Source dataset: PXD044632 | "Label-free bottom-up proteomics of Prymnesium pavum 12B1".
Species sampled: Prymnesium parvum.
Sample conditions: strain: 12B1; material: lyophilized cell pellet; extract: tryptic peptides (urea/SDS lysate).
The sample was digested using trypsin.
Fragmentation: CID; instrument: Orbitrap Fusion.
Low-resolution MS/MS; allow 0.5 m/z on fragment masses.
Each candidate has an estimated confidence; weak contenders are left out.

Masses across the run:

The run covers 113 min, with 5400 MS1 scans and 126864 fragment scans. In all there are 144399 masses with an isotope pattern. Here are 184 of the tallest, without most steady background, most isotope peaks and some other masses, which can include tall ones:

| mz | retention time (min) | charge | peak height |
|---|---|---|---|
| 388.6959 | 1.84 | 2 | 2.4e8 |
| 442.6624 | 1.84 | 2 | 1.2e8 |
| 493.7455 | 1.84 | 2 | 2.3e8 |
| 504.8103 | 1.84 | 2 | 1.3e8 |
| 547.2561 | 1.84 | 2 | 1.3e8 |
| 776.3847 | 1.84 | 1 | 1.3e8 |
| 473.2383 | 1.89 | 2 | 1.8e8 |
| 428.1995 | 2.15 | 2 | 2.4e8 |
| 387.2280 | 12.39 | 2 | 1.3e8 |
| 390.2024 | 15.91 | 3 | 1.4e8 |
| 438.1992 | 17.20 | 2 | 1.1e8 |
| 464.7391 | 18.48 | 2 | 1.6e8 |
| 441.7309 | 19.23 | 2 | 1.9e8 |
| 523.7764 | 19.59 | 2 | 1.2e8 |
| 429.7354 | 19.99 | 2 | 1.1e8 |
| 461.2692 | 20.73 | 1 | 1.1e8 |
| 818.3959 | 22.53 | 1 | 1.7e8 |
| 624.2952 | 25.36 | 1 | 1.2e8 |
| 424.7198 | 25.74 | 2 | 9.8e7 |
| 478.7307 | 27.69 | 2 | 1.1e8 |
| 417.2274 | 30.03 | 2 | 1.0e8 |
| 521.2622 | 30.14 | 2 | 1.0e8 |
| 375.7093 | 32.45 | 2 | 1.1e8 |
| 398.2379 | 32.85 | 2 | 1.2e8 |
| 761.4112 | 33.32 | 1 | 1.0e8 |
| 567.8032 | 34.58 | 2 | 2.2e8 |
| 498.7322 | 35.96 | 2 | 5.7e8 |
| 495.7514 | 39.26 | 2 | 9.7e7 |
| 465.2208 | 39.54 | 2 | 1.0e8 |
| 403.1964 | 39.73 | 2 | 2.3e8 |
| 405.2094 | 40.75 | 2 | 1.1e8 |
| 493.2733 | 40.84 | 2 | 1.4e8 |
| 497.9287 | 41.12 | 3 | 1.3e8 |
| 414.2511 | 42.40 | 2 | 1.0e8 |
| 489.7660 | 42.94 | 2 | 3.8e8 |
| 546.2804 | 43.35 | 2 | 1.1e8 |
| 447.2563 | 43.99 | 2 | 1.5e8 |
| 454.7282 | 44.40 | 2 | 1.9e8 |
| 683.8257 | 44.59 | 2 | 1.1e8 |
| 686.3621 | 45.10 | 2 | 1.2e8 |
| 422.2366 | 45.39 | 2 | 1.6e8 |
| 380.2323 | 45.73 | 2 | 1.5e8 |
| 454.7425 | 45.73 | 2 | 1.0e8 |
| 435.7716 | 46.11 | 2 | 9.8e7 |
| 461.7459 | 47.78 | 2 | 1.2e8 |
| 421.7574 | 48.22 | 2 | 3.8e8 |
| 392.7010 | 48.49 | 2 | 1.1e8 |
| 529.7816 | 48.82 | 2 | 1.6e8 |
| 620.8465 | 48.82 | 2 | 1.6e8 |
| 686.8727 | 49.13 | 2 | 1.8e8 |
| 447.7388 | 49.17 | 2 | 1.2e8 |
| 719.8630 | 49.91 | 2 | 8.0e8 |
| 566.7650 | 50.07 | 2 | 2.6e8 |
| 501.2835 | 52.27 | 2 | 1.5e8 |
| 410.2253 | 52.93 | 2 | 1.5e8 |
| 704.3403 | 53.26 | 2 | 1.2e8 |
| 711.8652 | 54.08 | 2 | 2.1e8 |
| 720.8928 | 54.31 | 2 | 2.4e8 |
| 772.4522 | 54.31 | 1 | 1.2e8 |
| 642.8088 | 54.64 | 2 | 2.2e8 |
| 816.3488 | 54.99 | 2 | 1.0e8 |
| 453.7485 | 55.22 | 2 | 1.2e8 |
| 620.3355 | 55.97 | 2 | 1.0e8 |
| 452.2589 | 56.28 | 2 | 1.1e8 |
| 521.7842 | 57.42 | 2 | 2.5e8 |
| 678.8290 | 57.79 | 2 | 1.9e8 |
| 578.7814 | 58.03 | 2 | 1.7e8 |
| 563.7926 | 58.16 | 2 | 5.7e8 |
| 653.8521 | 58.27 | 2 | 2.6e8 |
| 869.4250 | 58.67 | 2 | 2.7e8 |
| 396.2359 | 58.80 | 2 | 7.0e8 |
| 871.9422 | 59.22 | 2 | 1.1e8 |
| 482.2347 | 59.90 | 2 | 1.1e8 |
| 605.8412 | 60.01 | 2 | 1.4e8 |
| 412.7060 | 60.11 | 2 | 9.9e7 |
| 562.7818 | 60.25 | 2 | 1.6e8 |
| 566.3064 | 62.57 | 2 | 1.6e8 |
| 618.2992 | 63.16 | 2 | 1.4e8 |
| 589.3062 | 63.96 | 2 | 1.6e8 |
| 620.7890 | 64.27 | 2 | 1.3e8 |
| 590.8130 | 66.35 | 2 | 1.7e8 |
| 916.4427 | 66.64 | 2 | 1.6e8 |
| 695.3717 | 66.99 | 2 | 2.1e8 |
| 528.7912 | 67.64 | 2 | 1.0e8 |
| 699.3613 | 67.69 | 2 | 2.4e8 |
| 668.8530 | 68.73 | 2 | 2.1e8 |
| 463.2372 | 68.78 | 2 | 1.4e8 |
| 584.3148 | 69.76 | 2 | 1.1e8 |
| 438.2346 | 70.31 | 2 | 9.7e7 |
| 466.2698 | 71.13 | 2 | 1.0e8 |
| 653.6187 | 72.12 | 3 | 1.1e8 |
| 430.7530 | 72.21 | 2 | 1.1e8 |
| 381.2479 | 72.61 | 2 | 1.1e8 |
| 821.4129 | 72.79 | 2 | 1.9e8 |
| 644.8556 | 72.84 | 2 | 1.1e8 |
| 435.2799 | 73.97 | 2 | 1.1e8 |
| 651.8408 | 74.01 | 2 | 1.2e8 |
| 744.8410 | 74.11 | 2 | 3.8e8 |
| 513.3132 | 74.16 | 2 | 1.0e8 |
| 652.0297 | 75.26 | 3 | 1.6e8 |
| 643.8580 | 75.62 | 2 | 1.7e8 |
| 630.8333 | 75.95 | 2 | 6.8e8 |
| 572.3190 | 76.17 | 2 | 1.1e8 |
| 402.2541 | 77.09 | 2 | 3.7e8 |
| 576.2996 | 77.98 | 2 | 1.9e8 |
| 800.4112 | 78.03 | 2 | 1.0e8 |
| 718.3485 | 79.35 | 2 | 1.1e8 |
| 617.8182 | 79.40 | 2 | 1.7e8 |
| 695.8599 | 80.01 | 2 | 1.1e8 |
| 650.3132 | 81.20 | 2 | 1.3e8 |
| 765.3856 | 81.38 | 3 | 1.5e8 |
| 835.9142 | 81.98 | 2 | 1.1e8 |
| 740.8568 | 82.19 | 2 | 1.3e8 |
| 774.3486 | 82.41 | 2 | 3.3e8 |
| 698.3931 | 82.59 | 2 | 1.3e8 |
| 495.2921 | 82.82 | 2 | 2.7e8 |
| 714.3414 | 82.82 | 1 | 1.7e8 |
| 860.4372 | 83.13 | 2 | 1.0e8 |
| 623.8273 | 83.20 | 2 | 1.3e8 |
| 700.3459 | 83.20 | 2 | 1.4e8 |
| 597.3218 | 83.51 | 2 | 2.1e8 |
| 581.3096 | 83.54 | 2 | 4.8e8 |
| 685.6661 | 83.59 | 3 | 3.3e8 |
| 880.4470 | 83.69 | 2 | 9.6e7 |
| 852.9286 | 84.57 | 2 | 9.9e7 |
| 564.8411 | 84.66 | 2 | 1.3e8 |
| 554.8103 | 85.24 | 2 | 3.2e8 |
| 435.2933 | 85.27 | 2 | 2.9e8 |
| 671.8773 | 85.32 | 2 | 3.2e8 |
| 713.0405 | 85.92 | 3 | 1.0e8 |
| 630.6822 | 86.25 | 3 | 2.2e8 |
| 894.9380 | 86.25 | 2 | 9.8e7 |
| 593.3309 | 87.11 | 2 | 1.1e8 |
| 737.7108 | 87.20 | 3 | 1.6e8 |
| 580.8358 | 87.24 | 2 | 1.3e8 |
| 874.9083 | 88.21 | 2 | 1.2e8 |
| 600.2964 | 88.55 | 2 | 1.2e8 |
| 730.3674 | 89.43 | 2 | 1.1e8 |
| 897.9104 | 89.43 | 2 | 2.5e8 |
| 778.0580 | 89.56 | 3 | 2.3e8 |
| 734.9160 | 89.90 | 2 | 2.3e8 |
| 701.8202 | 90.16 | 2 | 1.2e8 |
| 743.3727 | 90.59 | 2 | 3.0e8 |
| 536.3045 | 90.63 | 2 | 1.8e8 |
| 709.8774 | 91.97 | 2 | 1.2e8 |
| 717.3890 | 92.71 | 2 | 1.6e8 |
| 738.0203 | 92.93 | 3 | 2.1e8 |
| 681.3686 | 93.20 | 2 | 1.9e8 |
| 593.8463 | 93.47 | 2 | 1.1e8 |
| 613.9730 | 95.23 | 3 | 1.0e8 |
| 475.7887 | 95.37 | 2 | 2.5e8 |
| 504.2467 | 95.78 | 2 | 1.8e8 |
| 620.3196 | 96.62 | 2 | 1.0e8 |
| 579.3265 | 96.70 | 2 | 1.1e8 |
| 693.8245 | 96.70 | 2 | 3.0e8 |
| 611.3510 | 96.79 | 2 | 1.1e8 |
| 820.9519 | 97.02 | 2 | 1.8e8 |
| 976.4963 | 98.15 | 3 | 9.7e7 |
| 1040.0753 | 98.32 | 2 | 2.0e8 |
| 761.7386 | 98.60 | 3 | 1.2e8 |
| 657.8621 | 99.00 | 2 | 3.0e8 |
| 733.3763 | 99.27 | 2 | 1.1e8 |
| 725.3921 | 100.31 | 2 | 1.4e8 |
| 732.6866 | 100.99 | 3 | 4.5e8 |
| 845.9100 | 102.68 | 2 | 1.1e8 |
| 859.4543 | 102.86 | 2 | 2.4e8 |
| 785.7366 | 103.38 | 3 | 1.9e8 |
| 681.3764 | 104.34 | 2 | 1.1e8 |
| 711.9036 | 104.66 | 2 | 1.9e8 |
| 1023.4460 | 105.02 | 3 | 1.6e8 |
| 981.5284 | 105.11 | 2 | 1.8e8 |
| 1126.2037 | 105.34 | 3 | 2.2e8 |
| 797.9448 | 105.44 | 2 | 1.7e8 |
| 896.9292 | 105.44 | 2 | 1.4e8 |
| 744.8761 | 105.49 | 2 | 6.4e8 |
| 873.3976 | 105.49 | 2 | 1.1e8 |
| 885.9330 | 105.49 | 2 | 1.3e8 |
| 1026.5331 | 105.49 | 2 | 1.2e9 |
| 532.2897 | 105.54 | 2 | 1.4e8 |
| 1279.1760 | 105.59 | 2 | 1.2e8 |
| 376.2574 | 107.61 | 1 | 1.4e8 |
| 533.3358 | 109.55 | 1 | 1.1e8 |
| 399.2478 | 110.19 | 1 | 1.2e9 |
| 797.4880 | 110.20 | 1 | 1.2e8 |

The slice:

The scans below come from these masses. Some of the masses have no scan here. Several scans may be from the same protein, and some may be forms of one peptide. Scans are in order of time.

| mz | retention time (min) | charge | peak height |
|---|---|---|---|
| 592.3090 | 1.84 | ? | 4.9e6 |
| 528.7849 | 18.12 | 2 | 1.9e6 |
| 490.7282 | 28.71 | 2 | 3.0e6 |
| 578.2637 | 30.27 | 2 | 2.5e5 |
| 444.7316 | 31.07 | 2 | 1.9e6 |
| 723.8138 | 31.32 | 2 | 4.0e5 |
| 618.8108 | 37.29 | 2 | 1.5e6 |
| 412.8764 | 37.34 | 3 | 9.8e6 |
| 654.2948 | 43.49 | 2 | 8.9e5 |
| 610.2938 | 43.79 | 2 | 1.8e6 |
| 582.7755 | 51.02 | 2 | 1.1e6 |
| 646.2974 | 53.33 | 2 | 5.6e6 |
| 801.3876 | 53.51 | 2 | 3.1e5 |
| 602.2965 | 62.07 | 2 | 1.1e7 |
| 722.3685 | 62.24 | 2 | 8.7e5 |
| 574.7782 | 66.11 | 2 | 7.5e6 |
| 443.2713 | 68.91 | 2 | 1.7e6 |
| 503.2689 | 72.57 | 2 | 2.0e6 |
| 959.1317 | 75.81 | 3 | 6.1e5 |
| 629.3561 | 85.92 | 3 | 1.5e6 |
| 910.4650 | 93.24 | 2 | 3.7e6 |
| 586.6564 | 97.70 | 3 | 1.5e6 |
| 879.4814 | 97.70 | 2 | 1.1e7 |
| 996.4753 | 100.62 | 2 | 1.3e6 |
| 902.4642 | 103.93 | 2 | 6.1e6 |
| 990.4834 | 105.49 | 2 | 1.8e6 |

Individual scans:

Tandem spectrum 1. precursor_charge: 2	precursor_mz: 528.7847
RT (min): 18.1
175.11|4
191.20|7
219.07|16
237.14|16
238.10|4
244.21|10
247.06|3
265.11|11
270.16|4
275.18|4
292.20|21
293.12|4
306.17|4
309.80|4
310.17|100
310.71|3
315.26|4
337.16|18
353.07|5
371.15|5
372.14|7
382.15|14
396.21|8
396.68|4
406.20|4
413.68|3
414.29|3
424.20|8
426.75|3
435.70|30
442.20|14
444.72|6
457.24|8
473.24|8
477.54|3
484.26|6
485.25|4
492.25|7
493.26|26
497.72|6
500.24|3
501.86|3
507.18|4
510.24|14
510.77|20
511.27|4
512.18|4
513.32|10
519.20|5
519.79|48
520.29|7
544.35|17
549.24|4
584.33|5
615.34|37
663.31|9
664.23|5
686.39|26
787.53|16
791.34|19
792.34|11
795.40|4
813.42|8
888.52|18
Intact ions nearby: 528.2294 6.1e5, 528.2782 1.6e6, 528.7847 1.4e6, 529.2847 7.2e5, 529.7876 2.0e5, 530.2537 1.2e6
Suggested sequence: APTTAAATGAPK - almost certain
Annotation:
y2: 244.21
y3: 315.26
y4: 372.14
y5: 473.24
y6: 544.35
y7: 615.34
y8: 686.39
y9: 787.53
y10: 888.52
y11 2+: 493.26
b3: 270.16
b4: 371.15
b5: 442.20
b6: 513.32
b7: 584.33
b10: 813.42
b5-H2O: 424.20
b10-H2O: 795.40
a5: 414.29
parent-H2O 2+: 519.79

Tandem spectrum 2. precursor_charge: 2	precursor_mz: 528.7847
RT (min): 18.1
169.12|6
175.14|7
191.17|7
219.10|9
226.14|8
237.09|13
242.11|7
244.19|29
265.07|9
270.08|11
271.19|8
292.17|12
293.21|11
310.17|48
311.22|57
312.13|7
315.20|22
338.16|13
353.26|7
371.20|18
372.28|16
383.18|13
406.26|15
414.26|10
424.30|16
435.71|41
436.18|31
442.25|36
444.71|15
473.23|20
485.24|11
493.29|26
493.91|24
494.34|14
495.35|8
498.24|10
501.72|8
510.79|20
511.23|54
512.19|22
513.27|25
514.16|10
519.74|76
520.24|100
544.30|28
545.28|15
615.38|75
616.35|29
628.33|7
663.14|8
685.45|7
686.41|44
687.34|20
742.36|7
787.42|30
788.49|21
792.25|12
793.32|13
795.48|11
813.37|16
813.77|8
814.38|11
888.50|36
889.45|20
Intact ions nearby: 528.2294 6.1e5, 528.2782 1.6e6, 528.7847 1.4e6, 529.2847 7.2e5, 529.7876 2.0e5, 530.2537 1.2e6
The same precursor as scan 1 and at about the same time. Shared peaks include that scan's y4, y5, y6, y7, y8, y9, y10 and y11 2+.
Suggested sequence: APTTAAATGAPK - almost certain
Annotation:
y2: 244.19
y3: 315.20
y4: 372.28
y5: 473.23
y6: 544.30
y7: 615.38
y8: 686.41
y9: 787.42
y10: 888.50
y10 2+: 444.71
y11 2+: 493.29
b2: 169.12
b3: 270.08
b4: 371.20
b5: 442.25
b6: 513.27
b8: 685.45
b9: 742.36
b10: 813.37
y2-H2O: 226.14
b4-H2O: 353.26
b5-H2O: 424.30
b10-H2O: 795.48
a3: 242.11
a5: 414.26
parent-H2O 2+: 519.74
b6 isotope: 514.16
y7 isotope: 616.35
y8 isotope: 687.34
y10 isotope: 889.45

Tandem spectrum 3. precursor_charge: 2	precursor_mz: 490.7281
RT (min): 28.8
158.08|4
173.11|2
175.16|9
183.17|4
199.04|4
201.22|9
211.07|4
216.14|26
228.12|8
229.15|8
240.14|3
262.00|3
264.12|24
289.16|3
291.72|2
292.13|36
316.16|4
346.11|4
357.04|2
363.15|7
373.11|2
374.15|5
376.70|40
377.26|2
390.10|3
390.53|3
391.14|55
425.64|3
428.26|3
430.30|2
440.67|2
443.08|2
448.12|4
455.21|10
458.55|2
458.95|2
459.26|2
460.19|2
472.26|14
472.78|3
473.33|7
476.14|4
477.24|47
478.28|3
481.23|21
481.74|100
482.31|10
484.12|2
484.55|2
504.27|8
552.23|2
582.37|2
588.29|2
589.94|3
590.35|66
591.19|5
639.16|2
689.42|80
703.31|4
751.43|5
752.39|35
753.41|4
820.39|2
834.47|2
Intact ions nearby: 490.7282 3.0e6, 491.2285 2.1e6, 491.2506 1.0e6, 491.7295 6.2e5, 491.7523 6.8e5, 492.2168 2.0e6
Suggested sequence: C[Carbamidomethyl]MVISQDK - almost certain
Annotation:
y3: 390.10
y4: 477.24
y5: 590.35
y6: 689.42
b2: 292.13
b3: 391.14
b4: 504.27
b7: 834.47
y4-H2O: 459.26
y4-NH3: 460.19
a2: 264.12
a3: 363.15
parent-H2O 2+: 481.74
y4 isotope: 478.28

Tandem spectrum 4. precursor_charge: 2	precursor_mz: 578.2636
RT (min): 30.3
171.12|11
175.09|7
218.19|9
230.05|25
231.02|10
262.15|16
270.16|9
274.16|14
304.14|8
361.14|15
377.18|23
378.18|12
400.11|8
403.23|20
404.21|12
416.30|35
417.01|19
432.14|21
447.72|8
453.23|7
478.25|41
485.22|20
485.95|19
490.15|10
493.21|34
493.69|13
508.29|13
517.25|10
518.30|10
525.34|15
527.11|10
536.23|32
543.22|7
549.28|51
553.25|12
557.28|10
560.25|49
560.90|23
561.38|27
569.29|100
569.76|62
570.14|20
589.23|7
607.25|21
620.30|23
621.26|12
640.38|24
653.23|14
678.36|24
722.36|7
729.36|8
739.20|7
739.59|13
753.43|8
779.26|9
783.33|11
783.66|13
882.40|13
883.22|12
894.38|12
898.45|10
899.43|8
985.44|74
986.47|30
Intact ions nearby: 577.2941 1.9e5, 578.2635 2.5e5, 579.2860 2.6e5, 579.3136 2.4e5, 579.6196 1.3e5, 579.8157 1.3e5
Suggested sequence: AVSDYAATDSR - almost certain
Annotation:
y1: 175.09
y2: 262.15
y3: 377.18
y4: 478.25
y5: 549.28
y6: 620.30
y7: 783.33
y8: 898.45
y9: 985.44
y9 2+: 493.21
y10 2+: 543.22
b2: 171.12
b5: 536.23
b6: 607.25
b7: 678.36
b8: 779.26
b9: 894.38
b6-H2O: 589.23
a3: 230.05
a5: 508.29
parent-H2O 2+: 569.29
y6 isotope: 621.26
y9 isotope: 986.47

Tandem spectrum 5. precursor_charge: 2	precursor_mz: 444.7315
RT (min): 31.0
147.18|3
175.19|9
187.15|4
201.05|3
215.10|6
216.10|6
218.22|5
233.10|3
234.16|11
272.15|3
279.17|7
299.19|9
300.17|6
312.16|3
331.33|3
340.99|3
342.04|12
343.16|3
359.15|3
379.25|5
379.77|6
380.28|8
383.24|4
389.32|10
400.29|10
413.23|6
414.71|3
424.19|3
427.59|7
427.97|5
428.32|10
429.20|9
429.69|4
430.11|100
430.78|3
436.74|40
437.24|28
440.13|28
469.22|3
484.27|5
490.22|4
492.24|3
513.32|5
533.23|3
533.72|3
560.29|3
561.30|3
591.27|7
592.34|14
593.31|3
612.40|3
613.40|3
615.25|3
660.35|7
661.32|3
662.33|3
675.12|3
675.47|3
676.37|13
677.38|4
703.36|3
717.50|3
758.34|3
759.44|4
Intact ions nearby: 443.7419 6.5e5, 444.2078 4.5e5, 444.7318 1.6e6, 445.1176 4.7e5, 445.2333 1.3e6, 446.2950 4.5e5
Suggested sequence: no reliable match

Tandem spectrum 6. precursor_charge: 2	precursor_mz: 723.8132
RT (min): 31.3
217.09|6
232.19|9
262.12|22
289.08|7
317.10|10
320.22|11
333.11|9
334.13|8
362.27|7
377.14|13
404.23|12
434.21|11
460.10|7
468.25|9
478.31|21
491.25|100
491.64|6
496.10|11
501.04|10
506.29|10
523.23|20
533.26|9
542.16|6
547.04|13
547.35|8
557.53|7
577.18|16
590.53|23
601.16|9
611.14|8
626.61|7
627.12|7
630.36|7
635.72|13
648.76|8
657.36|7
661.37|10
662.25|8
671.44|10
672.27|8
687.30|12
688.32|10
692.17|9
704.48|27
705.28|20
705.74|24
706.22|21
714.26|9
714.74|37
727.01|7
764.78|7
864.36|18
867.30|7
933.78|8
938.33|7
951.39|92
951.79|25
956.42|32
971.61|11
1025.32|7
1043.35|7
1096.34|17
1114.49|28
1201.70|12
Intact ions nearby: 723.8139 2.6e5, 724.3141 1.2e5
Suggested sequence: TGSSYSC[Carbamidomethyl]NVSATGR - almost certain
Annotation:
y2: 232.19
y4: 404.23
y5: 491.25
y6: 590.53
y7: 704.48
y8: 864.36
y9: 951.39
y11: 1201.70
b5: 496.10
b9: 956.42
b10: 1043.35
y7-NH3: 687.30
b5-H2O: 478.31
b9-H2O: 938.33
b10-H2O: 1025.32
a5: 468.25
y3 or b4: 333.11
y10 or b11: 1114.49
parent-H2O 2+: 714.74

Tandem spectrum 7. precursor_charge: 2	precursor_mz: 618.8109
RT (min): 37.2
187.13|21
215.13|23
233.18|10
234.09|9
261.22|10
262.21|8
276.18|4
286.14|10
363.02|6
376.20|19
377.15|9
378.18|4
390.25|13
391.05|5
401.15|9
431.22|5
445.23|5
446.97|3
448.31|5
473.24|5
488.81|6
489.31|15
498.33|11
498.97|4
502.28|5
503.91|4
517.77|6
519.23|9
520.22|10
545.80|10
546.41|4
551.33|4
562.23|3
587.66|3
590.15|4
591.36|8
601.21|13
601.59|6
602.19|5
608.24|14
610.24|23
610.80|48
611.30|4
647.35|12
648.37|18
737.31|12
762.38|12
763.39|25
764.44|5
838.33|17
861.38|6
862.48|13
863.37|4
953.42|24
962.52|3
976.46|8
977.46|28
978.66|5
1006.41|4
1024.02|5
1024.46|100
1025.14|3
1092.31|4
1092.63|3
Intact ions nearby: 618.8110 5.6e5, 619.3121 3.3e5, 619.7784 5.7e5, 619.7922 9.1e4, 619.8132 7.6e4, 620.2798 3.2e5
Suggested sequence: FLDVDKEQSR - almost certain
Annotation:
y2: 262.21
y3: 390.25
y4: 519.23
y5: 647.35
y6: 762.38
y7: 861.38
y7 2+: 431.22
y8: 976.46
b2: 261.22
b3: 376.20
b5: 590.15
y4-NH3: 502.28
a2: 233.18
parent-NH3 2+: 610.80
y3 isotope: 391.05

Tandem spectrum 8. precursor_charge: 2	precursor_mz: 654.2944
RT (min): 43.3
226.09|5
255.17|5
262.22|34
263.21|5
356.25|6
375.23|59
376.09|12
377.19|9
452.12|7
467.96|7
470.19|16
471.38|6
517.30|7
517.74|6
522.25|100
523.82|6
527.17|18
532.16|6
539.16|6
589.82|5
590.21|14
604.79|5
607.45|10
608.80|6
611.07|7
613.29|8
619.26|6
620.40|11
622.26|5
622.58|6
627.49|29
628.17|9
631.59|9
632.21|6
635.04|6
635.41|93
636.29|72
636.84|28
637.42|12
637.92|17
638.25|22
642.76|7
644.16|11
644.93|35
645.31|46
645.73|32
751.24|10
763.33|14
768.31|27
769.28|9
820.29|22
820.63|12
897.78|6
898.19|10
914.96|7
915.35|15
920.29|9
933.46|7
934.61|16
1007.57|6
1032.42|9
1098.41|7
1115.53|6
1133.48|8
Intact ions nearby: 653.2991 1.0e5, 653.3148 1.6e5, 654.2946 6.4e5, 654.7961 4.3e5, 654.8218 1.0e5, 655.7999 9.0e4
Suggested sequence: EDENGQLM[Oxidation]LSR - almost certain
Annotation:
y2: 262.22
y3: 375.23
y4: 522.25
y5: 635.41
y6: 763.33
y7: 820.29
y8: 934.61
y8 2+: 467.96
y10 2+: 589.82
b8: 933.46
b10: 1133.48
b3-H2O: 356.25
b4-H2O: 470.19
b5-H2O: 527.17
b7-H2O: 768.31
b8-H2O: 915.35
b10-H2O: 1115.53
a5: 517.30
parent-H2O 2+: 645.31
y3 isotope: 376.09
b4-H2O isotope: 471.38

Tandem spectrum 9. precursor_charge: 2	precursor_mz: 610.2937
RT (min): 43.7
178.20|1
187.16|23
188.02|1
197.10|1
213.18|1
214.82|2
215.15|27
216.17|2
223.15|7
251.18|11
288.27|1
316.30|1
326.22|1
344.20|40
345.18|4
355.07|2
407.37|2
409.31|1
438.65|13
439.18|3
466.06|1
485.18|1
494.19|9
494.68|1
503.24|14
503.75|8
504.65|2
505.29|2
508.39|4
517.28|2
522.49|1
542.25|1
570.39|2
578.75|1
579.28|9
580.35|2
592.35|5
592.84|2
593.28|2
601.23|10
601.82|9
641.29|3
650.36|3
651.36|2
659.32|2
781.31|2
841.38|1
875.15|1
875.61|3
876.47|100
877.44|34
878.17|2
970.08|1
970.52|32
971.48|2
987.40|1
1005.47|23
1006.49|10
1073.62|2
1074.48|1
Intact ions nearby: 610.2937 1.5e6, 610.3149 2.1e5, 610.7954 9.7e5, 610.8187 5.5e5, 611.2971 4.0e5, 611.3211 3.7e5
Suggested sequence: TLEPEAGDM[Oxidation]IK - almost certain
Annotation:
y3: 407.37
y5: 579.28
y6: 650.36
y8: 876.47
y8 2+: 438.65
y9: 1005.47
y9 2+: 503.24
b2: 215.15
b3: 344.20
b6: 641.29
y9-H2O 2+: 494.19
a2: 187.16
parent-H2O 2+: 601.23
y5 isotope: 580.35
y6 isotope: 651.36
y8 isotope: 877.44
y9 isotope: 1006.49

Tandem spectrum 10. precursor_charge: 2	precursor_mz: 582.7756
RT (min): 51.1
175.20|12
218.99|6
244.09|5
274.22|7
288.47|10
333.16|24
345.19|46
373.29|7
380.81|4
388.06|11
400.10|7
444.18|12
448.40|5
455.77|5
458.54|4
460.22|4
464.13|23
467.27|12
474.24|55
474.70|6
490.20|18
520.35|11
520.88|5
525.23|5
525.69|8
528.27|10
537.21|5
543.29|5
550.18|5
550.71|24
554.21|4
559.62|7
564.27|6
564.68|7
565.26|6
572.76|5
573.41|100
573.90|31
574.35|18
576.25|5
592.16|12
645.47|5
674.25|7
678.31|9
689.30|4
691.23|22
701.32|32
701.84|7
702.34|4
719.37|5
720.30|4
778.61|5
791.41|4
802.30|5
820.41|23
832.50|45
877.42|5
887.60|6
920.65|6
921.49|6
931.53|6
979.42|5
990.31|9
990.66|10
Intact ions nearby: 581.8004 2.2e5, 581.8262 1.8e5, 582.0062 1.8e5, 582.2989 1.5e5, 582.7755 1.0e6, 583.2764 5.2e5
Suggested sequence: GGAM[Oxidation]MQVEGLR - almost certain
Annotation:
y1: 175.20
y2: 288.47
y3: 345.19
y4: 474.24
y5: 573.41
y6: 701.32
y7: 832.50
y8: 979.42
y8 2+: 490.20
y9 2+: 525.69
b4: 333.16
b5: 464.13
b6: 592.16
b7: 691.23
b8: 820.41
b9: 877.42
b10: 990.66
b7-NH3: 674.25
b8-H2O: 802.30
a6: 564.27
parent-H2O 2+: 573.90

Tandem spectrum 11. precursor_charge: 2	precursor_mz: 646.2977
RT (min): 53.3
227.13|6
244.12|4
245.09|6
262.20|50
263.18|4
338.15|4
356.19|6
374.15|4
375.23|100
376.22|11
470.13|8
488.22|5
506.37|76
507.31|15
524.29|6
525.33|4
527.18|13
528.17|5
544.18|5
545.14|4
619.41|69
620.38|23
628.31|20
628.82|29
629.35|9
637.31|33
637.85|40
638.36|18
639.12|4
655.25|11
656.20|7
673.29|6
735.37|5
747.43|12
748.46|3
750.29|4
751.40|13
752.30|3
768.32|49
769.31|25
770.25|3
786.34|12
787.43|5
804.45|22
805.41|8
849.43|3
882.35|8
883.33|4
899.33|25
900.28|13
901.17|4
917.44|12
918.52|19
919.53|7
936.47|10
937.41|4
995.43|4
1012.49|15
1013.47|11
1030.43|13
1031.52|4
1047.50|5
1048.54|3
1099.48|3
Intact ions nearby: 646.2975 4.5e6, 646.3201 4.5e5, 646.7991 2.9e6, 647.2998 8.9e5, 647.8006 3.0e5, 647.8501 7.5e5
Compared with scan 8, the neutral mass is about 15.99 Da lighter. The peaks in common include that scan's y2 and y3. Moved by the same mass: that scan's b8 to 917.44, y4 to 506.37, y5 to 619.41, y6 to 747.43, y7 to 804.45.
Suggested sequence: EDENGQLMLSR - almost certain
Annotation:
y2: 262.20
y3: 375.23
y4: 506.37
y5: 619.41
y6: 747.43
y7: 804.45
y8: 918.52
y9: 1047.50
y9 2+: 524.29
b2: 245.09
b3: 374.15
b4: 488.22
b6: 673.29
b7: 786.34
b8: 917.44
b9: 1030.43
y2-H2O: 244.12
b2-H2O: 227.13
b3-H2O: 356.19
b4-H2O: 470.13
b5-H2O: 527.18
b6-H2O: 655.25
b7-H2O: 768.32
b8-H2O: 899.33
b9-H2O: 1012.49
b10-H2O: 1099.48
parent-H2O 2+: 637.31
y3 isotope: 376.22
y4 isotope: 507.31
y5 isotope: 620.38
y6 isotope: 748.46
y7 isotope: 805.41
b8-H2O isotope: 900.28
y8 isotope: 919.53
b9 isotope: 1031.52
y9 isotope: 1048.54

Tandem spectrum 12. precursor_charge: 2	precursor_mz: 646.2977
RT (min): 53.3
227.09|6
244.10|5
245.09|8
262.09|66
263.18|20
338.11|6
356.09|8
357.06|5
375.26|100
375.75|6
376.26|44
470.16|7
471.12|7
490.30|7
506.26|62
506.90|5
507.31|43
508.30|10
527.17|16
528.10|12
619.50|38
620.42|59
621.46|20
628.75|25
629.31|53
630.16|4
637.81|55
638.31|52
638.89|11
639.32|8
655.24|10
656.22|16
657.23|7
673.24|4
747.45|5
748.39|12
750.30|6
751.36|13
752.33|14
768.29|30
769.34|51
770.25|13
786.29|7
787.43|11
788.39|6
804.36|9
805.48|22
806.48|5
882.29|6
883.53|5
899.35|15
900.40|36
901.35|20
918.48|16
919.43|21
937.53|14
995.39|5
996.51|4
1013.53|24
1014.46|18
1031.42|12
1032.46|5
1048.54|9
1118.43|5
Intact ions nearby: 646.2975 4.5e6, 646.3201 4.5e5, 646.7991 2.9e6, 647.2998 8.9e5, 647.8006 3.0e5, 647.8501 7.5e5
The same precursor as scan 11 and at about the same time. Recurring here: that scan's b7, y2, y3, y4, y5, y6, y7 and y8.
Suggested sequence: EDENGQLMLSR - almost certain
Annotation:
y2: 262.09
y3: 375.26
y4: 506.26
y5: 619.50
y6: 747.45
y7: 804.36
y8: 918.48
b6: 673.24
b7: 786.29
y2-H2O: 244.10
y7-NH3: 787.43
b2-H2O: 227.09
b3-H2O: 356.09
b4-H2O: 470.16
b4-NH3: 471.12
b5-H2O: 527.17
b6-H2O: 655.24
b6-NH3: 656.22
b7-H2O: 768.29
b7-NH3: 769.34
b8-H2O: 899.35
b6-NH3 isotope: 657.23
b7-NH3 isotope: 770.25
y7-NH3 isotope: 788.39

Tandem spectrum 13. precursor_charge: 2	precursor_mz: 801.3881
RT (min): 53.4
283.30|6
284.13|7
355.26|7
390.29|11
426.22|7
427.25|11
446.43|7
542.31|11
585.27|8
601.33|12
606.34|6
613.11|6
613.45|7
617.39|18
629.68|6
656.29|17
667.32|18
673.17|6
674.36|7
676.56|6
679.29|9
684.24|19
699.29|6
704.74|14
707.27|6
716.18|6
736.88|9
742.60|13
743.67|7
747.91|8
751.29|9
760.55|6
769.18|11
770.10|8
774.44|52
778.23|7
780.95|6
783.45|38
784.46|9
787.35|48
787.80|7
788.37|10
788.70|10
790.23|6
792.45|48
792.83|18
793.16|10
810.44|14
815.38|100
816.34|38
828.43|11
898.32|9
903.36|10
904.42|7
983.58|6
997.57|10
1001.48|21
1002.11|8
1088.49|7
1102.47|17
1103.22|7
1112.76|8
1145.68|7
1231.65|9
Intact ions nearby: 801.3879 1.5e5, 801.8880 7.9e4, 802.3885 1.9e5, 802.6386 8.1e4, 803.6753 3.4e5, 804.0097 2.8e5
Suggested sequence: AVISETGEPLDNNSR - almost certain
Annotation:
y7: 815.38
y9: 1001.48
y10: 1102.47
y11: 1231.65
b3: 284.13
b6: 601.33
b8: 787.35
b10: 997.57
y9-H2O: 983.58
parent-H2O 2+: 792.45
y7 isotope: 816.34

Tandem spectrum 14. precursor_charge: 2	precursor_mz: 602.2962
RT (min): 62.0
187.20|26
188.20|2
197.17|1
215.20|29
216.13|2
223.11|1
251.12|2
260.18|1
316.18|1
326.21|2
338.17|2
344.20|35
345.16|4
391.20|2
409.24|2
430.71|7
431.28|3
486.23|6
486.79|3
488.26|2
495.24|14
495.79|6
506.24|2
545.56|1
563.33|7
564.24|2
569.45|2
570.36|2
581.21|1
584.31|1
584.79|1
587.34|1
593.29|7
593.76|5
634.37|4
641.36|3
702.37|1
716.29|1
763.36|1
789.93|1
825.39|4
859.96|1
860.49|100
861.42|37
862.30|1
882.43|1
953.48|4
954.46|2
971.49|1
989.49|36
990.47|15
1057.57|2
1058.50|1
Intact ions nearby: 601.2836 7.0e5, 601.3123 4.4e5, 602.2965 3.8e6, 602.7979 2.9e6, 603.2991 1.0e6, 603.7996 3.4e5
Relative to scan 9, the neutral mass is about 15.99 Da lighter. Shared peaks include that scan's b2, b3 and b6. Shifted by that mass, divided by the ion's charge: that scan's y3 to 391.20, y5 to 563.33, y6 to 634.37, y8 to 860.49, y8 2+ to 430.71.
Suggested sequence: TLEPEAGDMIK - almost certain
Annotation:
y3: 391.20
y5: 563.33
y6: 634.37
y8: 860.49
y8 2+: 430.71
y9: 989.49
y9 2+: 495.24
b2: 215.20
b3: 344.20
b6: 641.36
b10: 1057.57
y9-H2O 2+: 486.23
b3-H2O: 326.21
a2: 187.20
parent-H2O 2+: 593.29
y5 isotope: 564.24
y8 isotope: 861.42
y9 isotope: 990.47
b10 isotope: 1058.50

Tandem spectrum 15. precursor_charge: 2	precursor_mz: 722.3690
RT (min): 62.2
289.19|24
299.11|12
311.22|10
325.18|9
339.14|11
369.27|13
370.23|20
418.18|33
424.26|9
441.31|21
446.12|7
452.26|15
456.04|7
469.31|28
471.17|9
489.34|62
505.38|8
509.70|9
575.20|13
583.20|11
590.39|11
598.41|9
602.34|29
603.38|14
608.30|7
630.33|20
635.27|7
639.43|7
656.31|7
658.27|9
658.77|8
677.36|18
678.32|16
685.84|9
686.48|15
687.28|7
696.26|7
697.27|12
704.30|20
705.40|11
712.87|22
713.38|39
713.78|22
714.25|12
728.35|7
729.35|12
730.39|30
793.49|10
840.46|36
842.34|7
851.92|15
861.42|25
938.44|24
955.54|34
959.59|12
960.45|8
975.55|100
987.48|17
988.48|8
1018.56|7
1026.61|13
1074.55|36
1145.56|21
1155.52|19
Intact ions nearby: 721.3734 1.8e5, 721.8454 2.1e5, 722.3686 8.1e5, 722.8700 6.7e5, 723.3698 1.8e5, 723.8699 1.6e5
Suggested sequence: LANAVNMQIAENR - almost certain
Annotation:
y2: 289.19
y3: 418.18
y4: 489.34
y5: 602.34
y6: 730.39
y7: 861.42
y8: 975.55
y9: 1074.55
y10: 1145.56
y11 2+: 630.33
b3: 299.11
b4: 370.23
b5: 469.31
b6: 583.20
b8: 842.34
b9: 955.54
b10: 1026.61
b11: 1155.52
b5-NH3: 452.26
b7-H2O: 696.26
b7-NH3: 697.27
b9-NH3: 938.44
a5: 441.31
parent-H2O 2+: 713.38
y5 isotope: 603.38

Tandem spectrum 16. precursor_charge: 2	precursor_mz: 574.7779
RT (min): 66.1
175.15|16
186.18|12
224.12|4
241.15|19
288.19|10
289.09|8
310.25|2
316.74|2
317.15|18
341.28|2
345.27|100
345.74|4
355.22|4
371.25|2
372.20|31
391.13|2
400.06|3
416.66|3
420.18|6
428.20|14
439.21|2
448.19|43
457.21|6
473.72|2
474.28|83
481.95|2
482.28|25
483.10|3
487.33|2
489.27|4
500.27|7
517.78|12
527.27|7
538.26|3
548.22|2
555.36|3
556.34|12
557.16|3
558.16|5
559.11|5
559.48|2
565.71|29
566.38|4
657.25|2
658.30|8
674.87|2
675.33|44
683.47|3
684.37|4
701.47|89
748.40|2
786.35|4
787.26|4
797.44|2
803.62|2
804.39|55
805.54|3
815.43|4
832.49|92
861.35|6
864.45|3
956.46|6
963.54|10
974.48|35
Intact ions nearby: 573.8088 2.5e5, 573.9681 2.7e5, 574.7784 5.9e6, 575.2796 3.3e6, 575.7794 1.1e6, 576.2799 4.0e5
Relative to scan 10, this peptide measures about 16.00 Da lighter. Recurring here: that scan's y1, y2, y3, y4, y6 and y7. Moved by the same mass: that scan's b4 to 317.15, b5 to 448.19, b7 to 675.33, b8 to 804.39, b9 to 861.35.
Suggested sequence: GGAMMQVEGLR - almost certain
Annotation:
y1: 175.15
y2: 288.19
y3: 345.27
y4: 474.28
y6: 701.47
y7: 832.49
y8: 963.54
y8 2+: 482.28
y9 2+: 517.78
b3: 186.18
b4: 317.15
b5: 448.19
b7: 675.33
b8: 804.39
b9: 861.35
b10: 974.48
y4-NH3: 457.21
y5-H2O: 555.36
y5-NH3: 556.34
y6-H2O: 683.47
y6-NH3: 684.37
y7-NH3: 815.43
b6-H2O: 558.16
b7-H2O: 657.25
b7-NH3: 658.30
b8-H2O: 786.35
b8-NH3: 787.26
b10-H2O: 956.46
a5: 420.18
parent-H2O 2+: 565.71
y5-NH3 isotope: 557.16
b8 isotope: 805.54

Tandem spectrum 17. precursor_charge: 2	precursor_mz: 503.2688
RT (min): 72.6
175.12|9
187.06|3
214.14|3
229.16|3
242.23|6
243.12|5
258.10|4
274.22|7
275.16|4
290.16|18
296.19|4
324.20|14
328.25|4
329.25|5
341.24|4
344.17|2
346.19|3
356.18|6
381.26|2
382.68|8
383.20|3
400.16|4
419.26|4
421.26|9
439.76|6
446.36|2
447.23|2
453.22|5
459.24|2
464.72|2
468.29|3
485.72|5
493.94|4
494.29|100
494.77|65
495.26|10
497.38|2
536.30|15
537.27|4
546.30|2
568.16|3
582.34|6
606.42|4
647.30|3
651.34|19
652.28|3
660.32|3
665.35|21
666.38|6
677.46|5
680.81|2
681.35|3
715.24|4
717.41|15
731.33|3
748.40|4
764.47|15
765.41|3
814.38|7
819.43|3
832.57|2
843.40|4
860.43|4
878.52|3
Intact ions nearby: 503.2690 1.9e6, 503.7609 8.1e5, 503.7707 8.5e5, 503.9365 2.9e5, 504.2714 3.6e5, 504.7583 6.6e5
Suggested sequence: DAAAAFLAAGK - almost certain
Annotation:
y4: 346.19
y5: 459.24
y6: 606.42
y7: 677.46
y8: 748.40
y9: 819.43
b5: 400.16
parent-H2O 2+: 494.29

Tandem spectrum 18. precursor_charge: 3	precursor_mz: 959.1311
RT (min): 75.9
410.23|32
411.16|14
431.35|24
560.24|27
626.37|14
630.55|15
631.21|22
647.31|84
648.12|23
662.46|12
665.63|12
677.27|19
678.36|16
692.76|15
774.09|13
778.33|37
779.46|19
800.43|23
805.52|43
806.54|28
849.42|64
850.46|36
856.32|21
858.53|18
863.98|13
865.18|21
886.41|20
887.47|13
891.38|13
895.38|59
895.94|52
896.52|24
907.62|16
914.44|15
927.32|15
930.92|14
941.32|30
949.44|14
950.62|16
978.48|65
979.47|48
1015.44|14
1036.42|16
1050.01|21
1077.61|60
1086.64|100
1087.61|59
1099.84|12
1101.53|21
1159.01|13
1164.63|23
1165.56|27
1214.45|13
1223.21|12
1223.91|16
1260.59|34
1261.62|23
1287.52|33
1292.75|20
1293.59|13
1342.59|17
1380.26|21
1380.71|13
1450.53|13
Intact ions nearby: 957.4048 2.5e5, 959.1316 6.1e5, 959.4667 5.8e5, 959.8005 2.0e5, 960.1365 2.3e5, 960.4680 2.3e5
Suggested sequence: AAGSYNLKPLAPGGQASGASVEAMSEQQR - almost certain
Annotation:
y3: 431.35
y4: 560.24
y5: 647.31
y6: 778.33
y7: 849.42
y8: 978.48
y9: 1077.61
y10: 1164.63
y12: 1292.75
y14: 1450.53
y18 2+: 895.38
y19 2+: 930.92
y21 2+: 1036.42
y25 3+: 863.98
b7: 677.27
b8: 805.52
b10: 1015.44
b11: 1086.64
b21 2+: 949.44
b23 2+: 1050.01
b25 2+: 1159.01
b26 2+: 1223.21
b27 2+: 1287.52
y5 isotope: 648.12
y6 isotope: 779.46
b8 isotope: 806.54
y7 isotope: 850.46
y8 isotope: 979.47
b11 isotope: 1087.61
y12 isotope: 1293.59

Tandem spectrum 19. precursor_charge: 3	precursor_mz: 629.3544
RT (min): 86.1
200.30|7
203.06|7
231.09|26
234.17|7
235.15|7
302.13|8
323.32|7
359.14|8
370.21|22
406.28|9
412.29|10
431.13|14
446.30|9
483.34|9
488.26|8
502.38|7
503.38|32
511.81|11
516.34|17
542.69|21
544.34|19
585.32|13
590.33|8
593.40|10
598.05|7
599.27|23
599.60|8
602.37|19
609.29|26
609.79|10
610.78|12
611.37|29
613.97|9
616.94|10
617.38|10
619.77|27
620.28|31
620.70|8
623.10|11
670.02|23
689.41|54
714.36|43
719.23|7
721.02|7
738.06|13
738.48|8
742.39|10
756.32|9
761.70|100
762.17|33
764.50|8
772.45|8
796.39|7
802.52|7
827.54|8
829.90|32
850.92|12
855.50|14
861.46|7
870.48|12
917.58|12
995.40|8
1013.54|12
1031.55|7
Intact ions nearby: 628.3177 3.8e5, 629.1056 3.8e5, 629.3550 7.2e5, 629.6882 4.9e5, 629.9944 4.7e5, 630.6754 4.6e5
Suggested sequence: KAIVDSQINDLSVGSVLK - almost certain
Annotation:
y3: 359.14
y4: 446.30
y5: 503.38
y6: 602.37
y7: 689.41
y8: 802.52
y9: 917.58
y10: 1031.55
y10 2+: 516.34
y14 2+: 738.06
b2: 200.30
b4: 412.29
b7: 742.39
b8: 855.50
b10 2+: 542.69
b11 2+: 599.27
b14 2+: 721.02
b15 2+: 764.50
y10-H2O: 1013.54
b11-H2O 2+: 590.33
b17-H2O 2+: 861.46
a8: 827.54
b17 2+ or y17-H2O 2+: 870.48

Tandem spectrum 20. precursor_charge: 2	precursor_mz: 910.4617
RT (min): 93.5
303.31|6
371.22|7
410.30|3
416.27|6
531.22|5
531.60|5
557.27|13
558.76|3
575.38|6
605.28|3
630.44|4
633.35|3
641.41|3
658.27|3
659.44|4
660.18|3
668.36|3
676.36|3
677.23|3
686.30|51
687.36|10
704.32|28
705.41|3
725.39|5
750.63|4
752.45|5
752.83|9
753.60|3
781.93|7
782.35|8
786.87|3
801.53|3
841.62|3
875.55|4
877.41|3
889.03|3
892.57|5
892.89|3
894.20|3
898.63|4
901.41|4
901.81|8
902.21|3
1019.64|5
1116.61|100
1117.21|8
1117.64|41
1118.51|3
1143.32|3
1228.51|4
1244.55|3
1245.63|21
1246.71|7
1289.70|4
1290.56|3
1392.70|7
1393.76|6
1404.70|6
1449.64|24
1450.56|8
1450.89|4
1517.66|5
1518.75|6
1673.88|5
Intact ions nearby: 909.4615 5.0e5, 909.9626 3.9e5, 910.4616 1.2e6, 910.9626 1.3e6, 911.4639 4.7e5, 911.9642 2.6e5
Suggested sequence: GTVLGFEPNGAM[Oxidation]VDIGVK - almost certain
Annotation:
y3: 303.31
y4: 416.27
y5: 531.22
y6: 630.44
y10: 1019.64
y11: 1116.61
y11 2+: 558.76
y12: 1245.63
y13: 1392.70
y14: 1449.64
y14 2+: 725.39
y15 2+: 781.93
b4: 371.22
b6: 575.38
b7: 704.32
b8: 801.53
b13: 1289.70
b14: 1404.70
b15: 1517.66
b17: 1673.88
y12-NH3: 1228.51
b5-H2O: 410.30
b6-H2O: 557.27
b7-H2O: 686.30
a7: 676.36
parent-H2O 2+: 901.81
b7-H2O isotope: 687.36
b7 isotope: 705.41
y12 isotope: 1246.71
b13 isotope: 1290.56
y13 isotope: 1393.76
y14 isotope: 1450.56

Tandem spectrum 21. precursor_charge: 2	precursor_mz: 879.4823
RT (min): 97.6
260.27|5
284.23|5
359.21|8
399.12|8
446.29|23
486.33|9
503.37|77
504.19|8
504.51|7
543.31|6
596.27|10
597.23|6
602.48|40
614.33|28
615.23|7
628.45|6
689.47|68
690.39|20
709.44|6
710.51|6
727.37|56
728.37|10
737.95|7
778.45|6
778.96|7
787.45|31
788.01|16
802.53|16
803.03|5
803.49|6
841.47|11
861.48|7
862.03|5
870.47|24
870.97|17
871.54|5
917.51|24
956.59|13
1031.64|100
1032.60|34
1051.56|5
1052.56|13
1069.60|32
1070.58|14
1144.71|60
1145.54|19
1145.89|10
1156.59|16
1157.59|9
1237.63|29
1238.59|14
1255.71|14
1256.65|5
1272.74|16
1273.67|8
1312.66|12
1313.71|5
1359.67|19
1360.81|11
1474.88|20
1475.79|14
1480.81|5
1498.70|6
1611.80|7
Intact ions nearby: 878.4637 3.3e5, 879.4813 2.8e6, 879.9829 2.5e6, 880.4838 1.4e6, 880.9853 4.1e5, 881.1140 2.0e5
Compared with scan 19, the neutral mass is about 128.09 Da lighter. Recurring here: that scan's y4, y5, y6, y7, y8, y9, y10 and y14 2+. Shifted by that mass: scan 19's b4 to 284.23 (b3 here), b7 to 614.33 (b6 here), b8 to 727.37 (b7 here).
Suggested sequence: AIVDSQINDLSVGSVLK - almost certain
Annotation:
y2: 260.27
y3: 359.21
y4: 446.29
y5: 503.37
y6: 602.48
y7: 689.47
y8: 802.53
y9: 917.51
y10: 1031.64
y11: 1144.71
y12: 1272.74
y13: 1359.67
y14: 1474.88
y14 2+: 737.95
y15 2+: 787.45
b3: 284.23
b4: 399.12
b5: 486.33
b6: 614.33
b7: 727.37
b8: 841.47
b9: 956.59
b10: 1069.60
b11: 1156.59
b12: 1255.71
b13: 1312.66
b15: 1498.70
b16: 1611.80
y15-H2O 2+: 778.45
b6-H2O: 596.27
b7-H2O: 709.44
b7-NH3: 710.51
b10-H2O: 1051.56
b10-NH3: 1052.56
b12-H2O: 1237.63
b15-H2O: 1480.81
parent-H2O 2+: 870.47
y5 isotope: 504.19
b6 isotope: 615.23
y7 isotope: 690.39
b7 isotope: 728.37
y10 isotope: 1032.60
b10 isotope: 1070.58
y11 isotope: 1145.54
b11 isotope: 1157.59
b12-H2O isotope: 1238.59
b12 isotope: 1256.65
y12 isotope: 1273.67
b13 isotope: 1313.71
y13 isotope: 1360.81
y14 isotope: 1475.79

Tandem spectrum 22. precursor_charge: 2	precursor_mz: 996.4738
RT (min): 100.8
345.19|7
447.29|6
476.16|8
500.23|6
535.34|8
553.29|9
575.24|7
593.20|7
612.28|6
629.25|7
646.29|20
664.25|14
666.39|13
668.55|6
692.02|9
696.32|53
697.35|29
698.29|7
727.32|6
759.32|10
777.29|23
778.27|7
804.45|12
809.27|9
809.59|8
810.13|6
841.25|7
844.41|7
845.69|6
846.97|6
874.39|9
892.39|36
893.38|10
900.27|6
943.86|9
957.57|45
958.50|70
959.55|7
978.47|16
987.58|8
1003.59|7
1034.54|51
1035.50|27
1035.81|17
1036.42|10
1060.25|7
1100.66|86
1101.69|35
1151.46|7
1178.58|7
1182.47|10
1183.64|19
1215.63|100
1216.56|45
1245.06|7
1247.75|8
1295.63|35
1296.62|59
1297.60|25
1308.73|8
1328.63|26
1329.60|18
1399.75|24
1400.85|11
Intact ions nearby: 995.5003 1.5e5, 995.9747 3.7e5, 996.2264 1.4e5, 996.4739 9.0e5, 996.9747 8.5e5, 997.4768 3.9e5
Suggested sequence: SWGDFAIDPAQSDASVVAR - highly likely
Annotation:
y3: 345.19
y8: 804.45
y10: 1003.59
y11: 1100.66
y12: 1215.63
y13: 1328.63
y14: 1399.75
b5: 593.20
b6: 664.25
b7: 777.29
b8: 892.39
b5-H2O: 575.24
b6-H2O: 646.29
b7-H2O: 759.32
b8-H2O: 874.39
parent-H2O 2+: 987.58
b7 isotope: 778.27
b8 isotope: 893.38
y11 isotope: 1101.69
y12 isotope: 1216.56
y13 isotope: 1329.60
y14 isotope: 1400.85

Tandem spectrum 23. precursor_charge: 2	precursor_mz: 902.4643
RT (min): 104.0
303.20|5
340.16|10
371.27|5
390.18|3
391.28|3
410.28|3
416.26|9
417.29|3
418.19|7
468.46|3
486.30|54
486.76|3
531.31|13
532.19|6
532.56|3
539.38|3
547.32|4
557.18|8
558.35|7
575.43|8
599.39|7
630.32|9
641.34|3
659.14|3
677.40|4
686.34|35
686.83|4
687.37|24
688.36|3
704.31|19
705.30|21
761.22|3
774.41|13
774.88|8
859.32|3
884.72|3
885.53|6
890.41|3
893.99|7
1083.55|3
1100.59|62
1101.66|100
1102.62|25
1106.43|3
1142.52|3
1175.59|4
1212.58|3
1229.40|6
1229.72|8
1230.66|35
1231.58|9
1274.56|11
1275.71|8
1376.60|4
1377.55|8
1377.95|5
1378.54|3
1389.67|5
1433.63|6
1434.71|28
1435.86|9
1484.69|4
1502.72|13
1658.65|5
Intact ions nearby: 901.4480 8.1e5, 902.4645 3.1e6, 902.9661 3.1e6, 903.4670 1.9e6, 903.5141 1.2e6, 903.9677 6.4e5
Relative to scan 20, this peptide measures about 15.99 Da lighter. Recurring here: scan 20's b4, b6, b7, y3, y4, y5 and y6. Shifted by that mass: that scan's y11 to 1100.59, y12 to 1229.72, y13 to 1376.60, y14 to 1433.63.
Suggested sequence: GTVLGFEPNGAMVDIGVK - almost certain
Annotation:
y3: 303.20
y4: 416.26
y5: 531.31
y6: 630.32
y11: 1100.59
y12: 1229.72
y13: 1376.60
y14: 1433.63
b4: 371.27
b6: 575.43
b7: 704.31
y11-NH3: 1083.55
y12-NH3: 1212.58
b5-H2O: 410.28
b6-H2O: 557.18
b7-H2O: 686.34
b15-NH3: 1484.69
a6: 547.32
y5 isotope: 532.19

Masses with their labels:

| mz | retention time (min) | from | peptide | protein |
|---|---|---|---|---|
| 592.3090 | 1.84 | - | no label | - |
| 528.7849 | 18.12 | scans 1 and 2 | APTTAAATGAPK | Uncharacterized protein (A0AB34JW72) |
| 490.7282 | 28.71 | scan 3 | C[Carbamidomethyl]MVISQDK | S1 motif domain-containing protein (A0AB34IJT1) |
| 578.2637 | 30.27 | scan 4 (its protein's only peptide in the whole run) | AVSDYAATDSR | Uncharacterized protein (A0AB34IFM1) (rests on one peptide) |
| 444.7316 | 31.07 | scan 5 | no label | - |
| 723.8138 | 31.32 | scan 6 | TGSSYSC[Carbamidomethyl]NVSATGR | Uncharacterized protein (A0AB34J6Z0) |
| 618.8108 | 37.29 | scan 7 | FLDVDKEQSR | S1 motif domain-containing protein (A0AB34IJT1) |
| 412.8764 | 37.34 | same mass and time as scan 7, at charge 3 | FLDVDKEQSR | S1 motif domain-containing protein (A0AB34IJT1) |
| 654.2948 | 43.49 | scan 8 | EDENGQLM[Oxidation]LSR | S1 motif domain-containing protein (A0AB34IJT1) |
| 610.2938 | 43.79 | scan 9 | TLEPEAGDM[Oxidation]IK | S1 motif domain-containing protein (A0AB34IJT1) |
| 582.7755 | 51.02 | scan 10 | GGAM[Oxidation]MQVEGLR | S1 motif domain-containing protein (A0AB34IJT1) |
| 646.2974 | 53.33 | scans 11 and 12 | EDENGQLMLSR | S1 motif domain-containing protein (A0AB34IJT1) |
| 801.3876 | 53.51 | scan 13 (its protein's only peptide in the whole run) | AVISETGEPLDNNSR | HECT domain-containing protein (A0AB34K0S1) (rests on one peptide) |
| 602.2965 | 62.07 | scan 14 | TLEPEAGDMIK | S1 motif domain-containing protein (A0AB34IJT1) |
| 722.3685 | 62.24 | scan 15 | LANAVNMQIAENR | Uncharacterized protein (A0AB34JW72) |
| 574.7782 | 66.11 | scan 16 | GGAMMQVEGLR | S1 motif domain-containing protein (A0AB34IJT1) |
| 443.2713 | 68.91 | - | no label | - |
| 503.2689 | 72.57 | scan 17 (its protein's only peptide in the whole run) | DAAAAFLAAGK | RNA-editing substrate-binding complex 6 protein domain-containing protein (A0AB34IV93) (rests on one peptide) |
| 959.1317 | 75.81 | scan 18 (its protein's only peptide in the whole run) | AAGSYNLKPLAPGGQASGASVEAMSEQQR | S1 motif domain-containing protein (A0AB34JMS4) (rests on one peptide) |
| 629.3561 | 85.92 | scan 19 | KAIVDSQINDLSVGSVLK | S1 motif domain-containing protein (A0AB34IJT1) |
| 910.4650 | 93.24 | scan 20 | GTVLGFEPNGAM[Oxidation]VDIGVK | S1 motif domain-containing protein (A0AB34IJT1) |
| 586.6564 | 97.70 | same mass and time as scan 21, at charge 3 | AIVDSQINDLSVGSVLK | S1 motif domain-containing protein (A0AB34IJT1) |
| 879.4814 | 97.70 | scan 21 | AIVDSQINDLSVGSVLK | S1 motif domain-containing protein (A0AB34IJT1) |
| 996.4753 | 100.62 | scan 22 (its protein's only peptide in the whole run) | SWGDFAIDPAQSDASVVAR | Phospholipid/glycerol acyltransferase domain-containing protein (A0AB34K5Z3) (rests on one peptide) |
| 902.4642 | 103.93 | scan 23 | GTVLGFEPNGAMVDIGVK | S1 motif domain-containing protein (A0AB34IJT1) |
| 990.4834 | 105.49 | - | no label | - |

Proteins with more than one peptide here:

- Scans 1, 2 and 15: 2 peptides of Uncharacterized protein (AB1Y20_016079, A0AB34JW72). These scans cover residues 75-86 and 104-116 of its 314 residues.
- Scans 3, 7, 8, 9, 10, 11, 12, 14, 16, 19, 20, 21 and 23: 8 peptides of S1 motif domain-containing protein (AB1Y20_011574, A0AB34IJT1). These scans cover residues 108-125, 161-171, 203-213, 240-249, 256-273, 320-327 and 338-348 of its 418 residues.